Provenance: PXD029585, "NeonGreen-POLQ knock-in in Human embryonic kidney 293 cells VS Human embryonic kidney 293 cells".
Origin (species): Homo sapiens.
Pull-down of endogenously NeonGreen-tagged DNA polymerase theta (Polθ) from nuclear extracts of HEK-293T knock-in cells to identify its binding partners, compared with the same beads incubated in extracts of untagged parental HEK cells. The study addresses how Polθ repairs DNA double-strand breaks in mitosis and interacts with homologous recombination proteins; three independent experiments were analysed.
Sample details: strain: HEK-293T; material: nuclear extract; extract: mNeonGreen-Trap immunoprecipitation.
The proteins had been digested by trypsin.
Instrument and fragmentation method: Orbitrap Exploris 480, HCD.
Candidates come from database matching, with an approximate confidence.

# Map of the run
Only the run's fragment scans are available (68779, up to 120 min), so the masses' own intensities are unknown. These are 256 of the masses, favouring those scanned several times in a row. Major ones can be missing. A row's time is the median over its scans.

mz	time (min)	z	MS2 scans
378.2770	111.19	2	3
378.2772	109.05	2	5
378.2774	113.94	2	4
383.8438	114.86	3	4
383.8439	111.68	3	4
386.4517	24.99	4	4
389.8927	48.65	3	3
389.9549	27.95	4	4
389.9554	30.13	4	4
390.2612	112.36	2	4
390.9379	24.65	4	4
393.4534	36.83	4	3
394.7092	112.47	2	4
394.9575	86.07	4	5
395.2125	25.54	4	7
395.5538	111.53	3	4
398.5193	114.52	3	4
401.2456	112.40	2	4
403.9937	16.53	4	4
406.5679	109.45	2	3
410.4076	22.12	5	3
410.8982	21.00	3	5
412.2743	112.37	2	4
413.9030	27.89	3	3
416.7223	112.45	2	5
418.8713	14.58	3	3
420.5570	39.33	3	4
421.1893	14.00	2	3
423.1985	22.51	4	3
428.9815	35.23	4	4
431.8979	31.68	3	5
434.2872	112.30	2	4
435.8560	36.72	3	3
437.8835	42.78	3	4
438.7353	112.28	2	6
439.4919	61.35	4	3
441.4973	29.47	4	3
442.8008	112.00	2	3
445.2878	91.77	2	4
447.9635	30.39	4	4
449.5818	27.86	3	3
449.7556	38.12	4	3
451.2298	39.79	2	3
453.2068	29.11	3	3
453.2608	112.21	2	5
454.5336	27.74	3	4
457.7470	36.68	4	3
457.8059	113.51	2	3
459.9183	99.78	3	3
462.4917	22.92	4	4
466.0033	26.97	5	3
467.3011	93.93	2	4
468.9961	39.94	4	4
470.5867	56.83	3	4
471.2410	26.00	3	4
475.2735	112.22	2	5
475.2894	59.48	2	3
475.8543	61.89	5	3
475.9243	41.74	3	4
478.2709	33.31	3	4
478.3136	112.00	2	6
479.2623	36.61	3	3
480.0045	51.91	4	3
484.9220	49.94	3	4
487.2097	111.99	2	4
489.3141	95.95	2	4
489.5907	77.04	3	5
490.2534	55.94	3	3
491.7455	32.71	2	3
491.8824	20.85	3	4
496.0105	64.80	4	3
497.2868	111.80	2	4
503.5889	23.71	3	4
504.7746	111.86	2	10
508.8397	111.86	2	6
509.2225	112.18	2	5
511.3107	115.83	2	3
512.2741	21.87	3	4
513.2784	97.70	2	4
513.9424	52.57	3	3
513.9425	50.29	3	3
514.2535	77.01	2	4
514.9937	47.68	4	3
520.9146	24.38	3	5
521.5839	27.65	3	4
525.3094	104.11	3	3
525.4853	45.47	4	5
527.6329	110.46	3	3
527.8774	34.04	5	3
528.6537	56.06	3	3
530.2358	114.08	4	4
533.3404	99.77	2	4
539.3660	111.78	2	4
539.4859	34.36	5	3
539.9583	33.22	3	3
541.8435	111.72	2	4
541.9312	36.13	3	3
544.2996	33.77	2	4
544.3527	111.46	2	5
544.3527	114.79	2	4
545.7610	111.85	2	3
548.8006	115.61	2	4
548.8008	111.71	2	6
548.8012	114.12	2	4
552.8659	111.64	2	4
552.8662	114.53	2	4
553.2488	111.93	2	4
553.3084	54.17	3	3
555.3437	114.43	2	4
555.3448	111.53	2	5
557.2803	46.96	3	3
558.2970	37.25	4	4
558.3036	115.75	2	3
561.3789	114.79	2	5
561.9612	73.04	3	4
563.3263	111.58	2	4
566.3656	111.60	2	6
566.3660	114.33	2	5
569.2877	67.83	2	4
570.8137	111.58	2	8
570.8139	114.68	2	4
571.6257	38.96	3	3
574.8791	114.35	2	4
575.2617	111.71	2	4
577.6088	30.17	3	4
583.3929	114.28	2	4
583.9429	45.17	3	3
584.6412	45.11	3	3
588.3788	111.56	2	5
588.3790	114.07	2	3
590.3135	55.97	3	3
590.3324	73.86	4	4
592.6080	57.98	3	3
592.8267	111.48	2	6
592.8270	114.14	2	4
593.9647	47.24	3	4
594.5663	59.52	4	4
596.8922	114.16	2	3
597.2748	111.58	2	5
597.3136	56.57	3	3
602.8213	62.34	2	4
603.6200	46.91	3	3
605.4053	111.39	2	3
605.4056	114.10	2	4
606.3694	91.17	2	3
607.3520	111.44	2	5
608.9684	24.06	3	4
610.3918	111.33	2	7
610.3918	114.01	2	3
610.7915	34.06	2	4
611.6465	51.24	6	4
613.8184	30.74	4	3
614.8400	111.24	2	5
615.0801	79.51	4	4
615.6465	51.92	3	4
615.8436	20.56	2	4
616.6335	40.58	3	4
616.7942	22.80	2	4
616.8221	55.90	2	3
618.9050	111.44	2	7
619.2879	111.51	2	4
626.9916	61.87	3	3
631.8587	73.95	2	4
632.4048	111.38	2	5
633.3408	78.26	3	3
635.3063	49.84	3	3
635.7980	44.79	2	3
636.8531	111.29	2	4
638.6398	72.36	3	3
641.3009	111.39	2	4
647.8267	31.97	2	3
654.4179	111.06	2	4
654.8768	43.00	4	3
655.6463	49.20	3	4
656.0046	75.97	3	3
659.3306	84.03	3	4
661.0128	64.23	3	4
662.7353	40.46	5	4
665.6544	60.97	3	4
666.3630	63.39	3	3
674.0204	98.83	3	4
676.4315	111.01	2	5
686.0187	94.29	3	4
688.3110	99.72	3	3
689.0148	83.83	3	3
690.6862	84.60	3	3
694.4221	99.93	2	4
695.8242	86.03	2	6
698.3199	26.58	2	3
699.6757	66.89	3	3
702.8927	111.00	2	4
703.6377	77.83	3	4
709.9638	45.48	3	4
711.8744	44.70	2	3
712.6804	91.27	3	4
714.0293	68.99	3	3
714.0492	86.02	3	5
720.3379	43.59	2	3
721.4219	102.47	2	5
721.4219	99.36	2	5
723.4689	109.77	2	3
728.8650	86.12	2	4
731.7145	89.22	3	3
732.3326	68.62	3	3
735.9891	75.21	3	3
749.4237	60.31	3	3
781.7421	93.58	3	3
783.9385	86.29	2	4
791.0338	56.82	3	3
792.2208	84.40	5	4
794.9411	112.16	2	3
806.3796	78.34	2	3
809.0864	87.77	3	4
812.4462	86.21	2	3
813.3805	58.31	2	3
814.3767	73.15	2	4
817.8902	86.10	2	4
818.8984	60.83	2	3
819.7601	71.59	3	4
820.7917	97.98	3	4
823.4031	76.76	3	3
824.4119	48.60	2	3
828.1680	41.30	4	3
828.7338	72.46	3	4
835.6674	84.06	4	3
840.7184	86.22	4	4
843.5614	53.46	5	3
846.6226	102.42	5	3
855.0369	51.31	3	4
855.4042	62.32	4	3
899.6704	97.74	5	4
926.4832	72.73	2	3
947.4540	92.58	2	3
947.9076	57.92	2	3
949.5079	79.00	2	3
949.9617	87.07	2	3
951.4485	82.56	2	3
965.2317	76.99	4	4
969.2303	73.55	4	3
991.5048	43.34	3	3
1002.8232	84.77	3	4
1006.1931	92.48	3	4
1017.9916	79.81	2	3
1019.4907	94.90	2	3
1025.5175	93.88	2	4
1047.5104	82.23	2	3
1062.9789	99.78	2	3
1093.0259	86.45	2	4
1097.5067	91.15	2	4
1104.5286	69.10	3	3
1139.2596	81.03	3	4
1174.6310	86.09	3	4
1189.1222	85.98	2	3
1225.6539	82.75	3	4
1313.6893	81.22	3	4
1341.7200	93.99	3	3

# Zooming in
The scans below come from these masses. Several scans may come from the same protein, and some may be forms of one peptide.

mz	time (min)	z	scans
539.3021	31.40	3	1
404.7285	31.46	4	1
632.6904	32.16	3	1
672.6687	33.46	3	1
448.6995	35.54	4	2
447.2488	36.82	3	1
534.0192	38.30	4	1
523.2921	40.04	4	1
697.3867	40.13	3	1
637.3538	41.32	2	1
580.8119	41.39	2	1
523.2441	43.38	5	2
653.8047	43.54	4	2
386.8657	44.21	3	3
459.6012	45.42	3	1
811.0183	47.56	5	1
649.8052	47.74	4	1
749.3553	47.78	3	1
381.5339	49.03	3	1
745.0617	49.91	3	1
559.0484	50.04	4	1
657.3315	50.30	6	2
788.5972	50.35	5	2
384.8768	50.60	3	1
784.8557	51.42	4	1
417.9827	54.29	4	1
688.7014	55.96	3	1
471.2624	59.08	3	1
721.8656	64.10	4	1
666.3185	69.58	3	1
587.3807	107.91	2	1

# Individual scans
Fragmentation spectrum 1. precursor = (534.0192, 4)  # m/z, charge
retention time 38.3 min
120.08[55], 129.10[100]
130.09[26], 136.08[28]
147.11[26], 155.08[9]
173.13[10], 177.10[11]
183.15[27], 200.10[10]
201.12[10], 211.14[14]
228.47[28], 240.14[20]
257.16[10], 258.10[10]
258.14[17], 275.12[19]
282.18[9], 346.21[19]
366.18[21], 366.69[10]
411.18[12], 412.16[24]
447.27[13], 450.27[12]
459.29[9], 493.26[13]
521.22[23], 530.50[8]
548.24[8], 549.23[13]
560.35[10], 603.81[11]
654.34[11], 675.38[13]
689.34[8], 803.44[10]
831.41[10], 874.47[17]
Labelled peaks: immonium F at 120.08 | y(1)-H2O at 129.10 | y(1)-NH3 at 130.09 | y(1) at 147.11 | b(2)-H2O at 240.14 | b(2) at 258.14 | y(4) at 447.27 | b(4)-H2O at 450.27 | y(9)-NH3++ at 493.26 | y(5) at 560.35 | y(11)++ at 603.81 | y(12)++ at 654.34 | y(6) at 675.38 | y(7) at 803.44 | y(8) at 874.47
Interpretation: EKPLENDTGFQAQDISGRK [99%]

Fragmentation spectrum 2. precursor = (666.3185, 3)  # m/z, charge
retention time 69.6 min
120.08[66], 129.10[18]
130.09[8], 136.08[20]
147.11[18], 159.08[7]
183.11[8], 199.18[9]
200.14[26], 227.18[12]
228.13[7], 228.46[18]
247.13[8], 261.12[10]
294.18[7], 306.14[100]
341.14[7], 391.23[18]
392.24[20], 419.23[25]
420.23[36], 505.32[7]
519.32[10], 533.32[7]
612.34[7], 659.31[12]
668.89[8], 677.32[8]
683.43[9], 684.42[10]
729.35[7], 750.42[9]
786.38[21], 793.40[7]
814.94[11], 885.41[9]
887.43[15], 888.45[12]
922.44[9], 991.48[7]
Labelled peaks: immonium F at 120.08 | y(1)-H2O at 129.10 | y(1)-NH3 at 130.09 | y(1) at 147.11 | a(2) at 200.14 | b(2) at 228.13 | y(2) at 294.18 | y(6) at 729.35 | y(7) at 786.38 | b(6) at 793.40 | y(15)++ at 885.41 | y(8) at 887.43 | b(7) at 922.44
Interpretation: NLFRFDESTTGSNFSFK [99%]

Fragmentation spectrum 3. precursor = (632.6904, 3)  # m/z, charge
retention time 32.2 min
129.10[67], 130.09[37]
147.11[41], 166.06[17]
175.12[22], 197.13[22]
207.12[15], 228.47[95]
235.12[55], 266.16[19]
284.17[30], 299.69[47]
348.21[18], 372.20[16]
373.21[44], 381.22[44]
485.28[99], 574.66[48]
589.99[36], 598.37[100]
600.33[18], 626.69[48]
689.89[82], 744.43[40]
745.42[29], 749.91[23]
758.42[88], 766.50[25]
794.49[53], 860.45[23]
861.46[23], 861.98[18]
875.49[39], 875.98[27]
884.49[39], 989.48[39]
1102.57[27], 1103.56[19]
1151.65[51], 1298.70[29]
Labelled peaks: y(1)-H2O at 129.10 | y(1)-NH3 at 130.09 | y(1) at 147.11 | int(PV) at 197.13 | int(HP-CO) at 207.12 | int(HP) at 235.12 | y(2)-H2O at 266.16 | y(2) at 284.17 | b(5)++ at 299.69 | b(6)++ at 348.21 | b(3) at 372.20 | y(6)++ at 373.21 | y(3) at 381.22 | b(4) at 485.28 | b(5) at 598.37 | precursor-H2O+++ at 626.69 | b(12)++ at 689.89 | y(6) at 745.42 | b(13)-NH3++ at 749.91 | b(13)++ at 758.42 | a(7) at 766.50 | b(7) at 794.49 | y(7) at 860.45 | y(15)-H2O++ at 861.46 | b(15)++ at 875.49 | y(8) at 989.48 | y(9) at 1102.57 | b(10) at 1151.65 | y(11) at 1298.70
Interpretation: RTNIIPVIEDARHPHK [99%]

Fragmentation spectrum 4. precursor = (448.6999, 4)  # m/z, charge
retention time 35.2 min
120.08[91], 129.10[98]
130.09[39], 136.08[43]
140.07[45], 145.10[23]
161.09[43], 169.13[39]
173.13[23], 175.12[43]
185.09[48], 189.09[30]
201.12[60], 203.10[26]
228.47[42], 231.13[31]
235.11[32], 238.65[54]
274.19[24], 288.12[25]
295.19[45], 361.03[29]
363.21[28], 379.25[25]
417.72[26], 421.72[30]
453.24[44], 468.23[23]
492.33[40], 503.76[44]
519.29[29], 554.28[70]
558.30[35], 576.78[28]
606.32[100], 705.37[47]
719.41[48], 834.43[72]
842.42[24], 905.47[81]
Labelled peaks: immonium F at 120.08 | y(1) at 175.12 | a(2) at 203.10 | y(2) at 274.19 | y(9)++ at 576.78
Interpretation: ETDFM(+15.99)AFHQEHEVR [60%]
Probably mixed in: KHLLPVTTADLSSKER/4 at m/z 449.51, with b(3) at 379.25 | b(4) at 492.33 | y(4) at 519.29 | y(5) at 606.32 | y(6) at 719.41 | y(7) at 834.43 | y(8) at 905.47

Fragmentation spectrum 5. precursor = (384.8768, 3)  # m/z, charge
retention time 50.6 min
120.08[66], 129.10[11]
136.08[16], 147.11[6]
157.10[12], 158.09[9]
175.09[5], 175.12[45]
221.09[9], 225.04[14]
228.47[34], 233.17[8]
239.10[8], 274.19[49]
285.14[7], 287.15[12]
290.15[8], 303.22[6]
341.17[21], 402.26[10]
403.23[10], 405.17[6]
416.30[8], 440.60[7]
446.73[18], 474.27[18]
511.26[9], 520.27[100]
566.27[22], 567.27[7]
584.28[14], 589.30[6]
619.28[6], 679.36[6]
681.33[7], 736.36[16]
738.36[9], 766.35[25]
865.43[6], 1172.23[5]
Labelled peaks: immonium F at 120.08 | y(1)-NH3 at 158.09 | y(1) at 175.12 | a(2) at 233.17 | y(2) at 274.19 | y(3) at 403.23 | y(7)++ at 446.73 | y(4) at 474.27 | y(8)-H2O++ at 511.26 | y(8)++ at 520.27 | int(FRFD) at 566.27 | y(5) at 589.30 | b(5) at 679.36 | y(6) at 736.36
Interpretation: LFRFDAEVR [99%]

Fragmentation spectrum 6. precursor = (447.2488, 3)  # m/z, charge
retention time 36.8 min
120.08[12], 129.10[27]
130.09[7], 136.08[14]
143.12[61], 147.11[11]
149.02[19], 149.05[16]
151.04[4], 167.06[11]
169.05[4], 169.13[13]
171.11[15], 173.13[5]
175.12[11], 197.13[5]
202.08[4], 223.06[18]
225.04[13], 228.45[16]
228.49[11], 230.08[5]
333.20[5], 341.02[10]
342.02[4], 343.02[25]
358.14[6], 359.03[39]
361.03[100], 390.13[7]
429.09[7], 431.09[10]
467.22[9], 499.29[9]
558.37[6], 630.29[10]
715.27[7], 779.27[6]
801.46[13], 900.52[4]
Labelled peaks: y(1)-H2O at 129.10 | y(1)-NH3 at 130.09 | y(1) at 147.11 | a(2) at 202.08 | b(2) at 230.08 | y(9)+++ at 333.20 | y(9)++ at 499.29 | y(5) at 558.37 | y(7) at 801.46 | y(8) at 900.52
Interpretation: NDLPVNEAAIRK [90%]

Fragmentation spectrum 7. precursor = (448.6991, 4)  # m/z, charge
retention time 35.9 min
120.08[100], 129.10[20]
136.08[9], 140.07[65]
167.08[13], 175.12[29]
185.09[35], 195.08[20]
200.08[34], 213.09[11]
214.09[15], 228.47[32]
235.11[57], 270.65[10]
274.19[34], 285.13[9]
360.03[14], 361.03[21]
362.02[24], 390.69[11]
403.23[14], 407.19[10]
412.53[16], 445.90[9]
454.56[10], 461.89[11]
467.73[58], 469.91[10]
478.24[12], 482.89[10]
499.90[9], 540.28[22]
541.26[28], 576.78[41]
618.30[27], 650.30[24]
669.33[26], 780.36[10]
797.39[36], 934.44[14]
Labelled peaks: immonium F at 120.08 | y(1) at 175.12 | b(2)-H2O at 213.09 | y(4)++ at 270.65 | y(2) at 274.19 | int(FH) at 285.13 | y(6)-NH3++ at 390.69 | y(3) at 403.23 | y(7)++ at 467.73 | y(11)+++ at 482.89 | y(4) at 540.28 | y(8)++ at 541.26 | y(9)++ at 576.78 | y(10)-CH4SO++ at 618.30 | y(10)++ at 650.30 | y(5) at 669.33 | y(6)-NH3 at 780.36 | y(6) at 797.39 | y(7) at 934.44
Interpretation: ETDFM(+15.99)AFHQEHEVR [99%]

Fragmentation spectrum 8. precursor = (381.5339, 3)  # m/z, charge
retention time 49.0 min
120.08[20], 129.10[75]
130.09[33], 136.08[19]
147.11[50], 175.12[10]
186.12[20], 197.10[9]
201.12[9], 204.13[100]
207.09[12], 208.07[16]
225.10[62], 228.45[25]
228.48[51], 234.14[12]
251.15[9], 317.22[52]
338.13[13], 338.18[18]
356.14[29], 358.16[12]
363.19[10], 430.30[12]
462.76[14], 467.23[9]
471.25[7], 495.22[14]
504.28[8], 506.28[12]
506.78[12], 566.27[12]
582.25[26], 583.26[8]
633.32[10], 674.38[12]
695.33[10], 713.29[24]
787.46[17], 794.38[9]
Labelled peaks: y(1)-H2O at 129.10 | y(1)-NH3 at 130.09 | y(1) at 147.11 | y(2)-H2O at 186.12 | int(SH-CO) at 197.10 | y(2) at 204.13 | int(SH-H2O) at 207.09 | int(SH) at 225.10 | int(HL) at 251.15 | y(3) at 317.22 | b(3)-H2O at 338.13 | int(SHL) at 338.18 | b(3) at 356.14 | int(LED) at 358.16 | y(4) at 430.30 | y(8)++ at 462.76 | int(SHLE) at 467.23 | int(LEDI) at 471.25 | int(HLED) at 495.22 | y(9)++ at 506.28 | y(9)++ isotope at 506.78 | y(6) at 674.38 | b(6) at 713.29 | y(7) at 787.46
Interpretation: MSHLEDILGK [99%]

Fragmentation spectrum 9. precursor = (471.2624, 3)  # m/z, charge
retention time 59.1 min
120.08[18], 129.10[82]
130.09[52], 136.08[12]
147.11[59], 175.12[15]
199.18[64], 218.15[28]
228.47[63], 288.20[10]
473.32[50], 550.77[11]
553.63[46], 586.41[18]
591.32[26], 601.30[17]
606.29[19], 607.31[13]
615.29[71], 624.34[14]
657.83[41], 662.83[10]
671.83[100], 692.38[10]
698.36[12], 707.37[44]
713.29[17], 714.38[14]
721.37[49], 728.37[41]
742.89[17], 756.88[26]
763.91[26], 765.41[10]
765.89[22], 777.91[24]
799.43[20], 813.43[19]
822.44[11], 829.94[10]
Compared with scan 8, the neutral mass is about 269.19 Da heavier. The peaks in common include scan 8's b(6). Shifted by that mass: that scan's y(2) to 473.32 (y(4) here), y(3) to 586.41 (y(5) here).
Labelled peaks: y(1) at 175.12 | y(2) at 288.20 | y(4) at 473.32 | y(5) at 586.41 | b(6) at 713.29
Interpretation: MSHLEDILGKLR [90%]

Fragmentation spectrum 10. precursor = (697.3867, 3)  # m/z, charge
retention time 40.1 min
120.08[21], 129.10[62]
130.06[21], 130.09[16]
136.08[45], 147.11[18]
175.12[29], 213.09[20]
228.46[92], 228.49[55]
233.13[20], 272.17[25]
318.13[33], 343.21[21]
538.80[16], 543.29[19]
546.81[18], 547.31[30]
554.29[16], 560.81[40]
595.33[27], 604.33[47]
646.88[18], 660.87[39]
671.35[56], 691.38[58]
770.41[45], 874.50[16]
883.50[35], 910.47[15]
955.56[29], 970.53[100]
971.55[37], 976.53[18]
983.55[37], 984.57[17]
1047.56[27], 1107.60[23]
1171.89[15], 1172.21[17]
Labelled peaks: y(1) at 175.12 | y(2) at 272.17 | y(3) at 343.21 | y(5) at 543.29 | y(10)++ at 554.29 | b(10)++ at 560.81 | b(11)-H2O++ at 595.33 | b(11)++ at 604.33 | b(12)++ at 660.87 | y(6) at 671.35 | precursor-H2O+++ at 691.38 | y(7) at 770.41 | y(8) at 883.50 | a(9) at 955.56 | y(9) at 970.53 | b(9) at 983.55 | y(10) at 1107.60
Interpretation: KDRLALSQAHSLVQAEAPR [99%]

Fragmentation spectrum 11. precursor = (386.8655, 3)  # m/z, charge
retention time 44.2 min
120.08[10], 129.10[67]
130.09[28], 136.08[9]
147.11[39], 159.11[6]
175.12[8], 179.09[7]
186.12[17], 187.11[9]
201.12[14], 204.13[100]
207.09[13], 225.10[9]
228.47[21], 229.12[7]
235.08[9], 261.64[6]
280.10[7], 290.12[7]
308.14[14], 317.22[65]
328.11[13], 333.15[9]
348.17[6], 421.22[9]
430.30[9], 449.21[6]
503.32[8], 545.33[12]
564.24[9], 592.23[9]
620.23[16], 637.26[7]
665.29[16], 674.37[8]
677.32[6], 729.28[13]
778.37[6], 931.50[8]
Compared with scan 8, this peptide measures about 15.99 Da heavier. The peaks in common include that scan's y(1), y(2), y(3), y(4) and y(6). Moved by the same mass: that scan's b(6) to 729.28.
Labelled peaks: y(1)-H2O at 129.10 | y(1)-NH3 at 130.09 | y(1) at 147.11 | y(3)++ at 159.11 | y(2)-H2O at 186.12 | y(2)-NH3 at 187.11 | int(DI-CO) at 201.12 | y(2) at 204.13 | int(SH-H2O) at 207.09 | int(SH) at 225.10 | int(DI) at 229.12 | b(3)-CH4SO at 308.14 | y(3) at 317.22 | b(4)-CH4SO at 421.22 | y(4) at 430.30 | y(5) at 545.33 | b(6)-CH4SO at 665.29 | y(6) at 674.37 | b(6) at 729.28 | b(7)-CH4SO at 778.37
Interpretation: M(+15.99)SHLEDILGK [99%]

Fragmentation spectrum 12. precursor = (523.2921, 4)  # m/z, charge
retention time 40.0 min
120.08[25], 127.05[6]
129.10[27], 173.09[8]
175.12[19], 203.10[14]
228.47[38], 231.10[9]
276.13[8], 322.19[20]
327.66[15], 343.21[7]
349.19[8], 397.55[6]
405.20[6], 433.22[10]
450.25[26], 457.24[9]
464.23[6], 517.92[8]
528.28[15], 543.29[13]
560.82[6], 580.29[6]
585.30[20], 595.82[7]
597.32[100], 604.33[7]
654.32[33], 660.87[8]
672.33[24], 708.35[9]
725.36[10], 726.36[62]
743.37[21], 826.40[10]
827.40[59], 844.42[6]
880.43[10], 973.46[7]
The same neutral mass as scan 10, at another charge and at about the same time. Shared peaks include that scan's b(10)++, b(11)++, b(12)++, y(1), y(3) and y(5).
Labelled peaks: y(1) at 175.12 | y(6)-NH3++ at 327.66 | y(3) at 343.21 | y(5) at 543.29 | b(10)++ at 560.82 | b(11)-NH3++ at 595.82 | b(11)++ at 604.33 | y(6)-NH3 at 654.32 | b(12)++ at 660.87
Interpretation: KDRLALSQAHSLVQAEAPR [90%]

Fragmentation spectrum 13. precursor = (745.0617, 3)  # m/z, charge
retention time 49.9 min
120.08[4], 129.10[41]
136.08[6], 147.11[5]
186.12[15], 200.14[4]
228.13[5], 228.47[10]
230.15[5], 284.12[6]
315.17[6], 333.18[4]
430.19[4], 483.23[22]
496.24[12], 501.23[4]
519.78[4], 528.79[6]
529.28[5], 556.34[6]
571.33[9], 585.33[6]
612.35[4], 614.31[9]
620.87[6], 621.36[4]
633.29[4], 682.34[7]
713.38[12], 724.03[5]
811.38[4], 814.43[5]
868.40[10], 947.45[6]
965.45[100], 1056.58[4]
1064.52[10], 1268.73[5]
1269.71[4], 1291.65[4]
Labelled peaks: y(1)-H2O at 129.10 | immonium Y at 136.08 | y(1) at 147.11 | b(2) at 186.12 | int(NL-CO) at 200.14 | int(NL) at 228.13 | int(TK) at 230.15 | int(PGE) at 284.12 | b(3) at 315.17 | y(3) at 333.18 | b(4) at 430.19 | y(9)++ at 483.23 | y(4) at 496.24 | b(5) at 501.23 | b(10)-H2O++ at 519.78 | b(10)++ at 528.79 | b(11)++ at 585.33 | b(6) at 614.31 | int(PGESVY) at 633.29 | y(6) at 682.34 | b(7) at 713.38 | y(7) at 811.38 | b(8) at 814.43 | y(8) at 868.40 | y(9)-H2O at 947.45 | y(9) at 965.45 | b(10) at 1056.58 | y(10) at 1064.52 | b(12) at 1268.73 | y(12) at 1291.65
Interpretation: GKEDALVTKNLVPGESVYGEK [99%]

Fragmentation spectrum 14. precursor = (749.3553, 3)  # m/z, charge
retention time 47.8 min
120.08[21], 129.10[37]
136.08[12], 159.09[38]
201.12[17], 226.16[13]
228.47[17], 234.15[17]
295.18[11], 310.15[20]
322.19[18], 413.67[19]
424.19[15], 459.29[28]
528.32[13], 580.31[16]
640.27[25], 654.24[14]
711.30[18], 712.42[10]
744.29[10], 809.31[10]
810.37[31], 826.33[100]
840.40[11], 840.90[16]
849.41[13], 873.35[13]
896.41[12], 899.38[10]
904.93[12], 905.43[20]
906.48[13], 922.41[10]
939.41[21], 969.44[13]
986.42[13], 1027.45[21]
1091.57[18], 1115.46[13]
Labelled peaks: immonium F at 120.08 | immonium Y at 136.08 | y(2) at 322.19 | y(5)-H2O at 711.30 | y(15)-NH3++ at 840.40 | y(15)-NH3++ isotope at 840.90 | b(17)-NH3++ at 896.41 | b(17)++ at 904.93 | b(17)++ isotope at 905.43 | y(9) at 1027.45
Interpretation: QGTVYAQVKENPGSGEYDFR at M+1 [40%] / LEYNYNSHNVYIM(+15.99)ADKQK [5%]

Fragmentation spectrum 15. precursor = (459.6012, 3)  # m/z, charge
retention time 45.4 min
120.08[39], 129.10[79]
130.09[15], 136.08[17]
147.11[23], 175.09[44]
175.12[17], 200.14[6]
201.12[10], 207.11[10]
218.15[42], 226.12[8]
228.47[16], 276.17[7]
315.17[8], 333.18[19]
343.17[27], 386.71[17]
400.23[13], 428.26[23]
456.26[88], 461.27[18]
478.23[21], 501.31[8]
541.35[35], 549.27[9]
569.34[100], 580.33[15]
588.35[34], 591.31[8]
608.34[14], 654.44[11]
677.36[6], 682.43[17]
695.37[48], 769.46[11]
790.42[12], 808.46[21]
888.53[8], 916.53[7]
Labelled peaks: immonium F at 120.08 | y(1)-H2O at 129.10 | y(1)-NH3 at 130.09 | y(1) at 147.11 | y(2)-H2O at 200.14 | y(2)-NH3 at 201.12 | y(2) at 218.15 | b(5)-H2O++ at 276.17 | y(3) at 333.18 | b(3) at 343.17 | a(4) at 428.26 | b(4) at 456.26 | y(4) at 461.27 | int(SFKD) at 478.23 | a(5) at 541.35 | b(5) at 569.34 | b(10)++ at 580.33 | y(5)-NH3 at 591.31 | y(5) at 608.34 | y(6)-H2O at 677.36 | b(6) at 682.43 | y(6) at 695.37 | b(7) at 769.46 | y(7) at 808.46 | a(8) at 888.53 | b(8) at 916.53
Interpretation: RDALLLSFKDAK [99%]

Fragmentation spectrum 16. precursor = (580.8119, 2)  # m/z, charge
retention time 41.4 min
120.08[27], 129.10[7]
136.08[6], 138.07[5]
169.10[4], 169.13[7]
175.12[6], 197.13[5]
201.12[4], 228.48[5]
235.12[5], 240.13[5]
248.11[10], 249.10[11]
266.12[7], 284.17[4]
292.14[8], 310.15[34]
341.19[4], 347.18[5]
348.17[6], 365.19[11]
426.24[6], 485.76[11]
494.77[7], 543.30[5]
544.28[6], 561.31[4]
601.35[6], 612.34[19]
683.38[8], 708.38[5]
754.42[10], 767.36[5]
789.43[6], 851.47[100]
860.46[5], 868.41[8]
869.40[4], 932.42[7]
Labelled peaks: int(PA) at 169.10 | int(PV-CO) at 169.13 | y(1) at 175.12 | int(PV) at 197.13 | int(HP) at 235.12 | int(PAA) at 240.13 | b(3)-H2O at 292.14 | b(3) at 310.15 | y(9)++ at 426.24 | y(10)-H2O++ at 485.76 | y(10)++ at 494.77 | y(6) at 612.34 | y(7) at 683.38 | y(8) at 754.42 | y(9) at 851.47
Interpretation: TAHPAAPGPVSR [99%]

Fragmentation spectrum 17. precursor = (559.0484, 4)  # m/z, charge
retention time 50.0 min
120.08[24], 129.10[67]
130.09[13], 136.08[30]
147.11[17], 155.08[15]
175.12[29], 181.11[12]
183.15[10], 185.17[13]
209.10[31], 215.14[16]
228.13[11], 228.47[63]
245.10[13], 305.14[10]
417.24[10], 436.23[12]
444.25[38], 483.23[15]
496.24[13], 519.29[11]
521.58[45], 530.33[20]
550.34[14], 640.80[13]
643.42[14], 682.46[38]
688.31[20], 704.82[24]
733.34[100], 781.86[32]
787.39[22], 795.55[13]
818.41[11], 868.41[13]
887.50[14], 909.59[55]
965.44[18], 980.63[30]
Same neutral mass as scan 13, at another charge and at about the same time. Recurring here: that scan's y(1), y(4), y(8), y(9) and y(9)++.
Labelled peaks: y(1)-H2O at 129.10 | y(1)-NH3 at 130.09 | immonium Y at 136.08 | y(1) at 147.11 | y(9)++ at 483.23 | y(4) at 496.24 | y(8) at 868.41 | y(9) at 965.44
Interpretation: GKEDALVTKNLVPGESVYGEK [60%]
Probably mixed in: VKDTEDVPM(+15.99)ILVGNK/3 at m/z 558.63, with y(4) at 417.24 | y(5) at 530.33 | b(6) at 688.31 | b(7) at 787.39 | y(8) at 887.50

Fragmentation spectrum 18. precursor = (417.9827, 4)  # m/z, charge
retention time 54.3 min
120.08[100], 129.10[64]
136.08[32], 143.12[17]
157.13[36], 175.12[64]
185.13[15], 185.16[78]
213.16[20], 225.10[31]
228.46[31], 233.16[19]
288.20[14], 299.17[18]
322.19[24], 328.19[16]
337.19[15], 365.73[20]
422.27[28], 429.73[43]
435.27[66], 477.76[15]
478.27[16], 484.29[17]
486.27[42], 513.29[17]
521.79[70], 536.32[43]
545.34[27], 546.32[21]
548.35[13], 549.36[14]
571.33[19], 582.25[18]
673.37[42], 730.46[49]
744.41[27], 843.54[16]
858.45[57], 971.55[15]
Relative to scan 9, this peptide measures about 257.14 Da heavier. Shifted by that mass: that scan's y(2) to 545.34 (y(4) here), y(4) to 730.46 (y(6) here), y(5) to 843.54 (y(7) here).
Labelled peaks: y(1)-H2O at 129.10 | y(6)++ at 365.73 | y(7)++ at 422.27 | y(12)+++ at 484.29 | y(13)+++ at 513.29 | y(9)++ at 536.32 | y(4) at 545.34 | y(6) at 730.46 | y(7) at 843.54
Interpretation: MSHLEDILGKLREK [90%]
Probably mixed in: IVALNAHTFLR/3 at m/z 418.92, with y(1) at 175.12 | b(2) at 213.16 | y(2) at 288.20 | y(3) at 435.27 | y(5) at 673.37 | y(6) at 744.41 | y(7) at 858.45 | y(8) at 971.55

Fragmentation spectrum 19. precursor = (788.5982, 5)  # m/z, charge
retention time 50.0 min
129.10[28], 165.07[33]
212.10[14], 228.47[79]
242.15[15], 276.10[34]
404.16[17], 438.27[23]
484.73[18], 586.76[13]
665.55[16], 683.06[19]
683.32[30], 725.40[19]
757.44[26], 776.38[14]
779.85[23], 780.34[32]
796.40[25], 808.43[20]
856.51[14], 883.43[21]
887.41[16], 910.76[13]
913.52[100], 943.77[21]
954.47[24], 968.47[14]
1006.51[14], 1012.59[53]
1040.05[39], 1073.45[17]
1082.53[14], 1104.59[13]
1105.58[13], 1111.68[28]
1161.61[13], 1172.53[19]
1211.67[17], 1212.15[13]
Labelled peaks: y(1)-H2O at 129.10 | b(2)-CH4SO at 212.10 | b(2) at 276.10 | b(3) at 404.16 | y(4) at 438.27 | y(6) at 757.44 | y(7) at 856.51 | y(8) at 913.52 | y(9) at 1012.59 | y(18)++ at 1040.05 | y(19)++ at 1104.59 | y(10) at 1111.68 | y(21)++ at 1211.67
Interpretation: M(+15.99)QQENM(+15.99)KPQEQLTLEPYERDHAVVVGVYRPPPK [90%]

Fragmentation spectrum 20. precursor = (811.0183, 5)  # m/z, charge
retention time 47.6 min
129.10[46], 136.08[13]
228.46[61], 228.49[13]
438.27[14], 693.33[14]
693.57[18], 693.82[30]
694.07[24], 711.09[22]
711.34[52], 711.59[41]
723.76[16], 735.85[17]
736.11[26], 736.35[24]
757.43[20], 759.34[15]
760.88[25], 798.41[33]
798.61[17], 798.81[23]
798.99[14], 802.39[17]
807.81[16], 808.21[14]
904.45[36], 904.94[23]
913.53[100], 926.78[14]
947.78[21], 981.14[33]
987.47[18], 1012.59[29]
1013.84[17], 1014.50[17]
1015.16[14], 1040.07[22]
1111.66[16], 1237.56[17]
Against scan 19, the neutral mass is about 112.10 Da heavier. The peaks in common include that scan's y(4), y(6), y(8), y(9), y(10) and y(18)++.
Labelled peaks: y(1)-H2O at 129.10 | immonium Y at 136.08 | y(4) at 438.27 | y(6) at 757.43 | b(6) at 759.34 | y(8) at 913.53 | b(23)+++ at 947.78 | y(9) at 1012.59 | b(25)+++ at 1013.84 | y(18)++ at 1040.07 | y(10) at 1111.66
Interpretation: KMQQENM(+15.99)KPQEQLTLEPYERDHAVVVGVYRPPPK [55%] / KM(+15.99)QQENMKPQEQLTLEPYERDHAVVVGVYRPPPK [5%]

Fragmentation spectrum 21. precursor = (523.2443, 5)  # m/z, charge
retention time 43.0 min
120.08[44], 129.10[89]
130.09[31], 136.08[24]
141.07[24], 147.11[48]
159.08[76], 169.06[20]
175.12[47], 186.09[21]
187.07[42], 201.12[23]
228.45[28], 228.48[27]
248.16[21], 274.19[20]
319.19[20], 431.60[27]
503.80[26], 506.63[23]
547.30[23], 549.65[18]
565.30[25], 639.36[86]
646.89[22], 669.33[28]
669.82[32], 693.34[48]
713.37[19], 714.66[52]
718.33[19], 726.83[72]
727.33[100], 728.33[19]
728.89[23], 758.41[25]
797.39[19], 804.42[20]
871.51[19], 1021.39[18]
Relative to scan 7, the neutral mass is about 820.42 Da heavier. Shared peaks include that scan's y(1), y(2), y(5) and y(6).
Labelled peaks: immonium F at 120.08 | a(2) at 159.08 | b(2)-H2O at 169.06 | y(1) at 175.12 | b(2) at 187.07 | y(2) at 274.19 | y(5) at 669.33 | y(17)+++ at 714.66 | y(6) at 797.39
Interpretation: DAVGQPPRETDFM(+15.99)AFHQEHEVR [90%]

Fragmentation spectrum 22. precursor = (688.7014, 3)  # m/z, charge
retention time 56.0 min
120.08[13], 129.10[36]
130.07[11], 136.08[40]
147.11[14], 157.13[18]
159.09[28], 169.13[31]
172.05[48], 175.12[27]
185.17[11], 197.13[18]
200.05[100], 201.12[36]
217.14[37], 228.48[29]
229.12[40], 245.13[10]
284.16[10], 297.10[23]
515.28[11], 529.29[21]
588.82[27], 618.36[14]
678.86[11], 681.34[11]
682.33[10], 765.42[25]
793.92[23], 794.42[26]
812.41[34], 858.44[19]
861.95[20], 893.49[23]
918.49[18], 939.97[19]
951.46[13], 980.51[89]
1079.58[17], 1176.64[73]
Labelled peaks: y(1)-H2O at 129.10 | immonium Y at 136.08 | y(1) at 147.11 | a(2) at 201.12 | b(2) at 229.12 | y(15)++ at 812.41 | y(16)++ at 861.95 | y(17)++ at 918.49
Interpretation: VELVTGEEGEKVLYSQGVK [90%]

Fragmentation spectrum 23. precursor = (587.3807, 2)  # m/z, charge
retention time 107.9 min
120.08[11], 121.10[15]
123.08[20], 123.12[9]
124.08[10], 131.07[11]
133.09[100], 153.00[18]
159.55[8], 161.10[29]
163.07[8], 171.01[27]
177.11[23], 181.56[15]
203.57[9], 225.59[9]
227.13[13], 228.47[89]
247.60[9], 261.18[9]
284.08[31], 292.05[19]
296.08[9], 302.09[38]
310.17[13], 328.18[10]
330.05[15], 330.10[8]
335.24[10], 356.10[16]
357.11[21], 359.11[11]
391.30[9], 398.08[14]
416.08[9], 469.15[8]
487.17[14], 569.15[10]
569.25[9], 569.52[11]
Labelled peaks: -
Interpretation: unknown

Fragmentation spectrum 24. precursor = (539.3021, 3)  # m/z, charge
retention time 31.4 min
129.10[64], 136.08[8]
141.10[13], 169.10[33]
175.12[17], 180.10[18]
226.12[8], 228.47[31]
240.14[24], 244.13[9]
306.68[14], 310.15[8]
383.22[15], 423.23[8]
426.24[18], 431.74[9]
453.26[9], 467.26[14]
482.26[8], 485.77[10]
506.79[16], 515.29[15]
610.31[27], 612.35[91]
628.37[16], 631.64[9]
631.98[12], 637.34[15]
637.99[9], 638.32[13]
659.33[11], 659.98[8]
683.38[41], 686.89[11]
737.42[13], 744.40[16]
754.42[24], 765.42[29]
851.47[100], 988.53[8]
Against scan 16, this peptide measures about 455.28 Da heavier. Recurring here: scan 16's y(1), y(6), y(7), y(8), y(9) and y(9)++. Moved by the same mass: scan 16's b(3) to 765.42 (b(7) here).
Labelled peaks: int(PA-CO) at 141.10 | int(PA) at 169.10 | y(1) at 175.12 | b(2)-H2O at 226.12 | int(PAA) at 240.14 | b(2) at 244.13 | y(6)++ at 306.68 | int(TAH) at 310.15 | b(7)++ at 383.22 | b(8)-NH3++ at 423.23 | y(9)++ at 426.24 | b(8)++ at 431.74 | b(9)++ at 467.26 | y(10)-H2O++ at 485.77 | y(5) at 515.29 | y(6) at 612.35 | b(6) at 628.37 | y(7) at 683.38 | y(14)++ at 686.89 | a(7) at 737.42 | y(15)++ at 744.40 | y(8) at 754.42 | b(7) at 765.42 | y(9) at 851.47 | y(10) at 988.53
Interpretation: KDVLTAHPAAPGPVSR [99%]

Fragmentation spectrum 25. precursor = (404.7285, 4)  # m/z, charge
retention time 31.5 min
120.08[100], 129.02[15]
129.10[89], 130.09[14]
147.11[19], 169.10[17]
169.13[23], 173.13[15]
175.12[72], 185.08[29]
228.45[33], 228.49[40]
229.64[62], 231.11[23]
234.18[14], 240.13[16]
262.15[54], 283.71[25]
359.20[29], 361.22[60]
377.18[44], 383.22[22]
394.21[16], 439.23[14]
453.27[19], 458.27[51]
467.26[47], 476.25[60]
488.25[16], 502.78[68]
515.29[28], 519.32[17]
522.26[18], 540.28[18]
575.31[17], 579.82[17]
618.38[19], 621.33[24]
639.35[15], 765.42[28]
Same neutral mass as scan 24, in a different charge state and at about the same time. Recurring here: that scan's b(7), b(7)++, b(9)++, y(1) and y(5).
Labelled peaks: y(1) at 175.12 | y(4)++ at 229.64 | int(PAA) at 240.13 | y(2) at 262.15 | y(3) at 361.22 | b(7)++ at 383.22 | int(PAAPG) at 394.21 | y(4) at 458.27 | b(9)++ at 467.26 | b(10)++ at 502.78 | y(5) at 515.29 | b(12)++ at 579.82 | b(7) at 765.42
Interpretation: KDVLTAHPAAPGPVSR [99%]

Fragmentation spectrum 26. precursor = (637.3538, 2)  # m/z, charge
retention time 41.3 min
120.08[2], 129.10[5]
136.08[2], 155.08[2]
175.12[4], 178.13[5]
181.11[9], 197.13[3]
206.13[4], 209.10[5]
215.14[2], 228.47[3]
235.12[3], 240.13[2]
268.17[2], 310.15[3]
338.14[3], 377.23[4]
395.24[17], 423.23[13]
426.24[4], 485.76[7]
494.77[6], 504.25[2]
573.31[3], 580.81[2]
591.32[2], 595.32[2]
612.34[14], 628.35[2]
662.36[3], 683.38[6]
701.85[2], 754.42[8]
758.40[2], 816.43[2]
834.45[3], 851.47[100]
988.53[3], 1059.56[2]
Compared with scan 16, the neutral mass is about 113.08 Da heavier. Shared peaks include that scan's y(1), y(6), y(7), y(8), y(9), y(9)++ and y(10)++. Moved by the same mass: that scan's b(3) to 423.23 (b(4) here).
Labelled peaks: int(PG) at 155.08 | y(1) at 175.12 | int(AH-CO) at 181.11 | b(2)-H2O at 197.13 | int(AH) at 209.10 | b(2) at 215.14 | int(HP) at 235.12 | int(PAA) at 240.13 | b(3)-H2O at 268.17 | int(TAH) at 310.15 | a(4) at 395.24 | b(4) at 423.23 | y(9)++ at 426.24 | y(10)-H2O++ at 485.76 | y(10)++ at 494.77 | b(6)-H2O at 573.31 | y(12)++ at 580.81 | b(6) at 591.32 | y(6)-NH3 at 595.32 | y(6) at 612.34 | precursor-H2O++ at 628.35 | b(7) at 662.36 | y(7) at 683.38 | y(8) at 754.42 | b(9) at 816.43 | y(9)-NH3 at 834.45 | y(9) at 851.47 | y(10) at 988.53 | y(11) at 1059.56
Interpretation: LTAHPAAPGPVSR [99%]

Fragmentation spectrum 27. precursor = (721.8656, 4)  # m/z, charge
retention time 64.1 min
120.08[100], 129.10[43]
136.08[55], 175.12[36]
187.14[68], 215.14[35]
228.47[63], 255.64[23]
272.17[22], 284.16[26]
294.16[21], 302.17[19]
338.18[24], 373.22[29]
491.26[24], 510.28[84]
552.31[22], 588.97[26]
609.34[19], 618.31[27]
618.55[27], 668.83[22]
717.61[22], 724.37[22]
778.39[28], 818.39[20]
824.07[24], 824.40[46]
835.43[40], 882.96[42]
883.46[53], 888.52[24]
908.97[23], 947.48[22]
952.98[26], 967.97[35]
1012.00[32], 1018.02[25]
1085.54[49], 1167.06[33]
Labelled peaks: immonium F at 120.08 | immonium Y at 136.08 | y(1) at 175.12 | a(2) at 187.14 | b(2) at 215.14 | y(4)++ at 255.64 | y(2) at 272.17 | b(3)-H2O at 284.16 | b(3) at 302.17 | int(SLH) at 338.18 | y(3) at 373.22 | y(4) at 510.28 | b(5) at 552.31 | y(15)+++ at 588.97 | y(5) at 609.34 | precursor-NH3++++ at 717.61 | y(20)+++ at 824.07 | y(20)+++ isotope at 824.40 | y(15)++ at 882.96 | y(15)++ isotope at 883.46 | y(16)++ at 947.48 | b(16)++ at 967.97 | y(17)++ at 1012.00 | y(18)++ at 1085.54 | y(19)++ at 1167.06
Interpretation: TLSLHYFEEPELRDGFVQNVHTPR [99%]

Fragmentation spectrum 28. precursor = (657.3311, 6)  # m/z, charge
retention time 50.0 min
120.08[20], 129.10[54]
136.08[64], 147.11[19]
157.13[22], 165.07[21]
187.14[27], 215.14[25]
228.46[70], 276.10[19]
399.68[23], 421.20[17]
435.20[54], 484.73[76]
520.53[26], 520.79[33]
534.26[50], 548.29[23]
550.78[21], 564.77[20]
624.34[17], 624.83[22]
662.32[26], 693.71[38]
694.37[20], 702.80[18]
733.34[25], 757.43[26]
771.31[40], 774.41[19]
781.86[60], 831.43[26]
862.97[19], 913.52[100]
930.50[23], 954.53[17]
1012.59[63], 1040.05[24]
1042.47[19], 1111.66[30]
Same neutral mass as scan 19, at another charge and at about the same time. Shared peaks include that scan's b(2), y(6), y(8), y(9), y(10) and y(18)++.
Labelled peaks: y(1)-H2O at 129.10 | immonium Y at 136.08 | y(1) at 147.11 | b(2) at 276.10 | y(18)+++ at 693.71 | b(11)++ at 702.80 | y(6) at 757.43 | y(20)+++ at 774.41 | y(8) at 913.52 | y(9) at 1012.59 | y(18)++ at 1040.05 | y(10) at 1111.66
Interpretation: M(+15.99)QQENM(+15.99)KPQEQLTLEPYERDHAVVVGVYRPPPK [90%]

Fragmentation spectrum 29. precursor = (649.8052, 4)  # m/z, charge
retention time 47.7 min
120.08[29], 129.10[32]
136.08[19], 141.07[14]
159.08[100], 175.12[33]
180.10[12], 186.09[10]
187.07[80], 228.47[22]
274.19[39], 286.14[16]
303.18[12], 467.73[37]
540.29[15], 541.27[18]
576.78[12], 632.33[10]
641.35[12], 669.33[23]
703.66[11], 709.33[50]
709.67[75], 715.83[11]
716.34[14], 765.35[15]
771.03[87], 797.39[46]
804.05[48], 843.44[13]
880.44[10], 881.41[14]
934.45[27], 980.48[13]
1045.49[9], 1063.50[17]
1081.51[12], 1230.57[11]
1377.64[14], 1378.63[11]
Relative to scan 21, the neutral mass is about 15.99 Da lighter. Recurring here: that scan's b(2), y(1), y(2), y(5) and y(6). Shifted by that mass, divided by the ion's charge: scan 21's y(17)+++ to 709.33.
Labelled peaks: immonium F at 120.08 | a(2) at 159.08 | y(1) at 175.12 | int(GQ) at 186.09 | b(2) at 187.07 | y(2) at 274.19 | b(3) at 286.14 | y(7)++ at 467.73 | y(4) at 540.29 | y(8)++ at 541.27 | y(9)++ at 576.78 | y(5) at 669.33 | y(17)+++ at 709.33 | y(17)+++ isotope at 709.67 | y(11)++ at 715.83 | y(11)++ isotope at 716.34 | y(19)+++ at 771.03 | y(6) at 797.39 | y(20)+++ at 804.05 | y(7) at 934.45 | y(17)++ at 1063.50 | y(8) at 1081.51
Interpretation: DAVGQPPRETDFMAFHQEHEVR [99%]

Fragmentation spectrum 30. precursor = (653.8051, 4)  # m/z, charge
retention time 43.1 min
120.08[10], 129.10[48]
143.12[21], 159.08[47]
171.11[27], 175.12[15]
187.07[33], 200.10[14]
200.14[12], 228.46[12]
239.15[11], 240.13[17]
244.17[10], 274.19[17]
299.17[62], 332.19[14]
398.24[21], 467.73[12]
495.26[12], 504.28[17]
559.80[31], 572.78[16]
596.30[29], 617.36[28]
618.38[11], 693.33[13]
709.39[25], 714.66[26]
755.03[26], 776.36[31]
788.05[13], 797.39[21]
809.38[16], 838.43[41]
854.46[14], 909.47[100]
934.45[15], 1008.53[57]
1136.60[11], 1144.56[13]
The same neutral mass as scan 21, at another charge and at about the same time. Shared peaks include scan 21's b(2), y(1), y(2), y(6) and y(17)+++.
Labelled peaks: immonium F at 120.08 | a(2) at 159.08 | y(1) at 175.12 | b(2) at 187.07 | y(2) at 274.19 | y(7)++ at 467.73 | y(17)+++ at 714.66 | y(19)+++ at 776.36 | y(6) at 797.39 | y(20)+++ at 809.38 | y(7) at 934.45
Interpretation: DAVGQPPRETDFM(+15.99)AFHQEHEVR [90%]
Probably mixed in: VAQVAEITYGQK/2 at m/z 653.85, with b(2) at 171.11 | b(3) at 299.17 | y(3) at 332.19 | b(4) at 398.24 | y(4) at 495.26 | y(5) at 596.30 | y(7) at 838.43 | y(8) at 909.47 | y(9) at 1008.53 | y(10) at 1136.60

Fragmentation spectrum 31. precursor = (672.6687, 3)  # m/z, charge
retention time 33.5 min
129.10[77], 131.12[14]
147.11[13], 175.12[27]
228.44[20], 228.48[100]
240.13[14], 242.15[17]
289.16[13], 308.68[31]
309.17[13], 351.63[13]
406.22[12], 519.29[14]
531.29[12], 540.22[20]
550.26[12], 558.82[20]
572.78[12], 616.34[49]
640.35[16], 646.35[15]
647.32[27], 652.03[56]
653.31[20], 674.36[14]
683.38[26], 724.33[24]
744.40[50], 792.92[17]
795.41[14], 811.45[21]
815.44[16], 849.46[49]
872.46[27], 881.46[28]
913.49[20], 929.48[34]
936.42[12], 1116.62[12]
Labelled peaks: y(1) at 175.12 | b(2) at 242.15 | y(6)++ at 308.68 | b(7)++ at 406.22 | y(5) at 519.29 | b(10)++ at 572.78 | y(6) at 616.34 | b(6) at 683.38 | y(8) at 744.40 | b(7) at 811.45 | y(9) at 815.44 | y(10) at 872.46 | y(11) at 929.48
Interpretation: LQARVDQM(+15.99)EGGAAGPSASVR [99%]

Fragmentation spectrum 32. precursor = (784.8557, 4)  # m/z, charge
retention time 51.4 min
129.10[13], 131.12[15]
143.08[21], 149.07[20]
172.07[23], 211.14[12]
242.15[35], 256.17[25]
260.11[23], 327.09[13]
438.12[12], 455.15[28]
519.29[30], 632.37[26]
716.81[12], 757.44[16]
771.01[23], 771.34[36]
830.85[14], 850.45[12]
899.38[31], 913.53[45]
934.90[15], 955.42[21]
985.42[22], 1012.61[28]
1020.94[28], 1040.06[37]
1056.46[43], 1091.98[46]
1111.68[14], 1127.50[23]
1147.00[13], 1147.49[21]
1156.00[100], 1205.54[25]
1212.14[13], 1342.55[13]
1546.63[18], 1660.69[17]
Labelled peaks: y(1)-H2O at 129.10 | b(2) at 143.08 | int(GN) at 172.07 | int(IQ) at 242.15 | b(3) at 256.17 | y(4) at 519.29 | y(5) at 632.37 | y(23)+++ at 771.01 | y(23)+++ isotope at 771.34 | y(15)++ at 830.85 | y(16)++ at 899.38 | y(17)++ at 934.90 | y(18)++ at 985.42 | y(19)++ at 1020.94 | y(20)++ at 1056.46 | y(21)++ at 1091.98 | y(22)++ at 1127.50 | y(23)-H2O++ at 1147.00 | y(23)-NH3++ at 1147.49 | y(23)++ at 1156.00 | y(24)++ at 1205.54 | y(12) at 1342.55 | y(14) at 1546.63 | y(15) at 1660.69
Interpretation: AAIQGNGDVGAAAATAHNGFSCS(-18.01)NCSM(+15.99)LSERK [30%] / AAIQGNGDVGAAAATAHNGFS(-18.01)CSNCSM(+15.99)LSERK [30%] / AAIQGNGDVGAAAATAHNGFSCSNCS(-18.01)M(+15.99)LSERK [30%]

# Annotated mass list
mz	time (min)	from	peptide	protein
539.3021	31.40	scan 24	KDVLTAHPAAPGPVSR	SUN1
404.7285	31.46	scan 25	KDVLTAHPAAPGPVSR	SUN1
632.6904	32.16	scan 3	RTNIIPVIEDARHPHK	FBL
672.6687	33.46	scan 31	LQARVDQM(+15.99)EGGAAGPSASVR	SUN1
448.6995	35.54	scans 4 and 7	ETDFM(+15.99)AFHQEHEVR	SUN1
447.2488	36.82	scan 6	NDLPVNEAAIRK	MTFR2
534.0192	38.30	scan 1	EKPLENDTGFQAQDISGRK	RGPD5
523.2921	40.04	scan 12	KDRLALSQAHSLVQAEAPR	TIMM29
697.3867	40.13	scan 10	KDRLALSQAHSLVQAEAPR	TIMM29
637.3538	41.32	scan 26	LTAHPAAPGPVSR	SUN1
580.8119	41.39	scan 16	TAHPAAPGPVSR	SUN1
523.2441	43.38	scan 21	DAVGQPPRETDFM(+15.99)AFHQEHEVR	SUN1
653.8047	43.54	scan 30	DAVGQPPRETDFM(+15.99)AFHQEHEVR	SUN1
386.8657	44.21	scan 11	M(+15.99)SHLEDILGK	SUN1
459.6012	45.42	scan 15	RDALLLSFKDAK	CPSF1
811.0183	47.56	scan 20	KMQQENM(+15.99)KPQEQLTLEPYERDHAVVVGVYRPPPK (uncertain)	FBL, if the peptide is right
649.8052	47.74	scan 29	DAVGQPPRETDFMAFHQEHEVR	SUN1
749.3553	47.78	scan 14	QGTVYAQVKENPGSGEYDFR at M+1 (only a guess)	TIMM21, if the peptide is right
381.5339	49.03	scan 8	MSHLEDILGK	SUN1
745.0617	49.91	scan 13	GKEDALVTKNLVPGESVYGEK	FBL
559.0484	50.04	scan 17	GKEDALVTKNLVPGESVYGEK (uncertain)	FBL, if the peptide is right
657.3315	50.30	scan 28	M(+15.99)QQENM(+15.99)KPQEQLTLEPYERDHAVVVGVYRPPPK	FBL
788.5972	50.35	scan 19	M(+15.99)QQENM(+15.99)KPQEQLTLEPYERDHAVVVGVYRPPPK	FBL
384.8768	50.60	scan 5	LFRFDAEVR	RGPD5 (or a close relative)
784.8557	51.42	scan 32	AAIQGNGDVGAAAATAHNGFSCS(-18.01)NCSM(+15.99)LSERK (site uncertain)	SUN1
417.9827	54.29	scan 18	MSHLEDILGKLREK	SUN1
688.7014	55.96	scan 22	VELVTGEEGEKVLYSQGVK	RGPD5 (or a close relative)
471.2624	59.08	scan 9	MSHLEDILGKLR	SUN1
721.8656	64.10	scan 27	TLSLHYFEEPELRDGFVQNVHTPR	CPSF1
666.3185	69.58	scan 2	NLFRFDESTTGSNFSFK	RGPD5 (or a close relative)
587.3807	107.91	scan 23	no label	-

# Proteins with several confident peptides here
- Scans 1, 2, 5 and 22: 4 peptides of RANBP2-like and GRIP domain-containing protein 5/6 (RGPD5, Q99666). These scans cover residues 937-955, 1047-1074 and 1280-1296 of its 1765 residues. 3 of the peptides could also come from a close relative.
- Scans 3, 13, 19 and 28: 3 peptides of rRNA 2'-O-methyltransferase fibrillarin (FBL, P22087). These scans cover residues 101-121, 207-222 and 286-318 of its 321 residues. Scans 17 and 20 may belong here too.
- Scans 7, 8, 9, 11, 16, 18, 21, 24, 25, 26, 29, 30, 31 and 32: 10 peptides of SUN domain-containing protein 1 (SUN1, O94901). These scans cover residues 164-210 and 393-448 of its 785 residues. Scan 4 may belong here too.
- Scans 15 and 27: 2 peptides of Cleavage and polyadenylation specificity factor subunit 1 (CPSF1, Q10570). These scans cover residues 91-102 and 117-140 of its 1443 residues.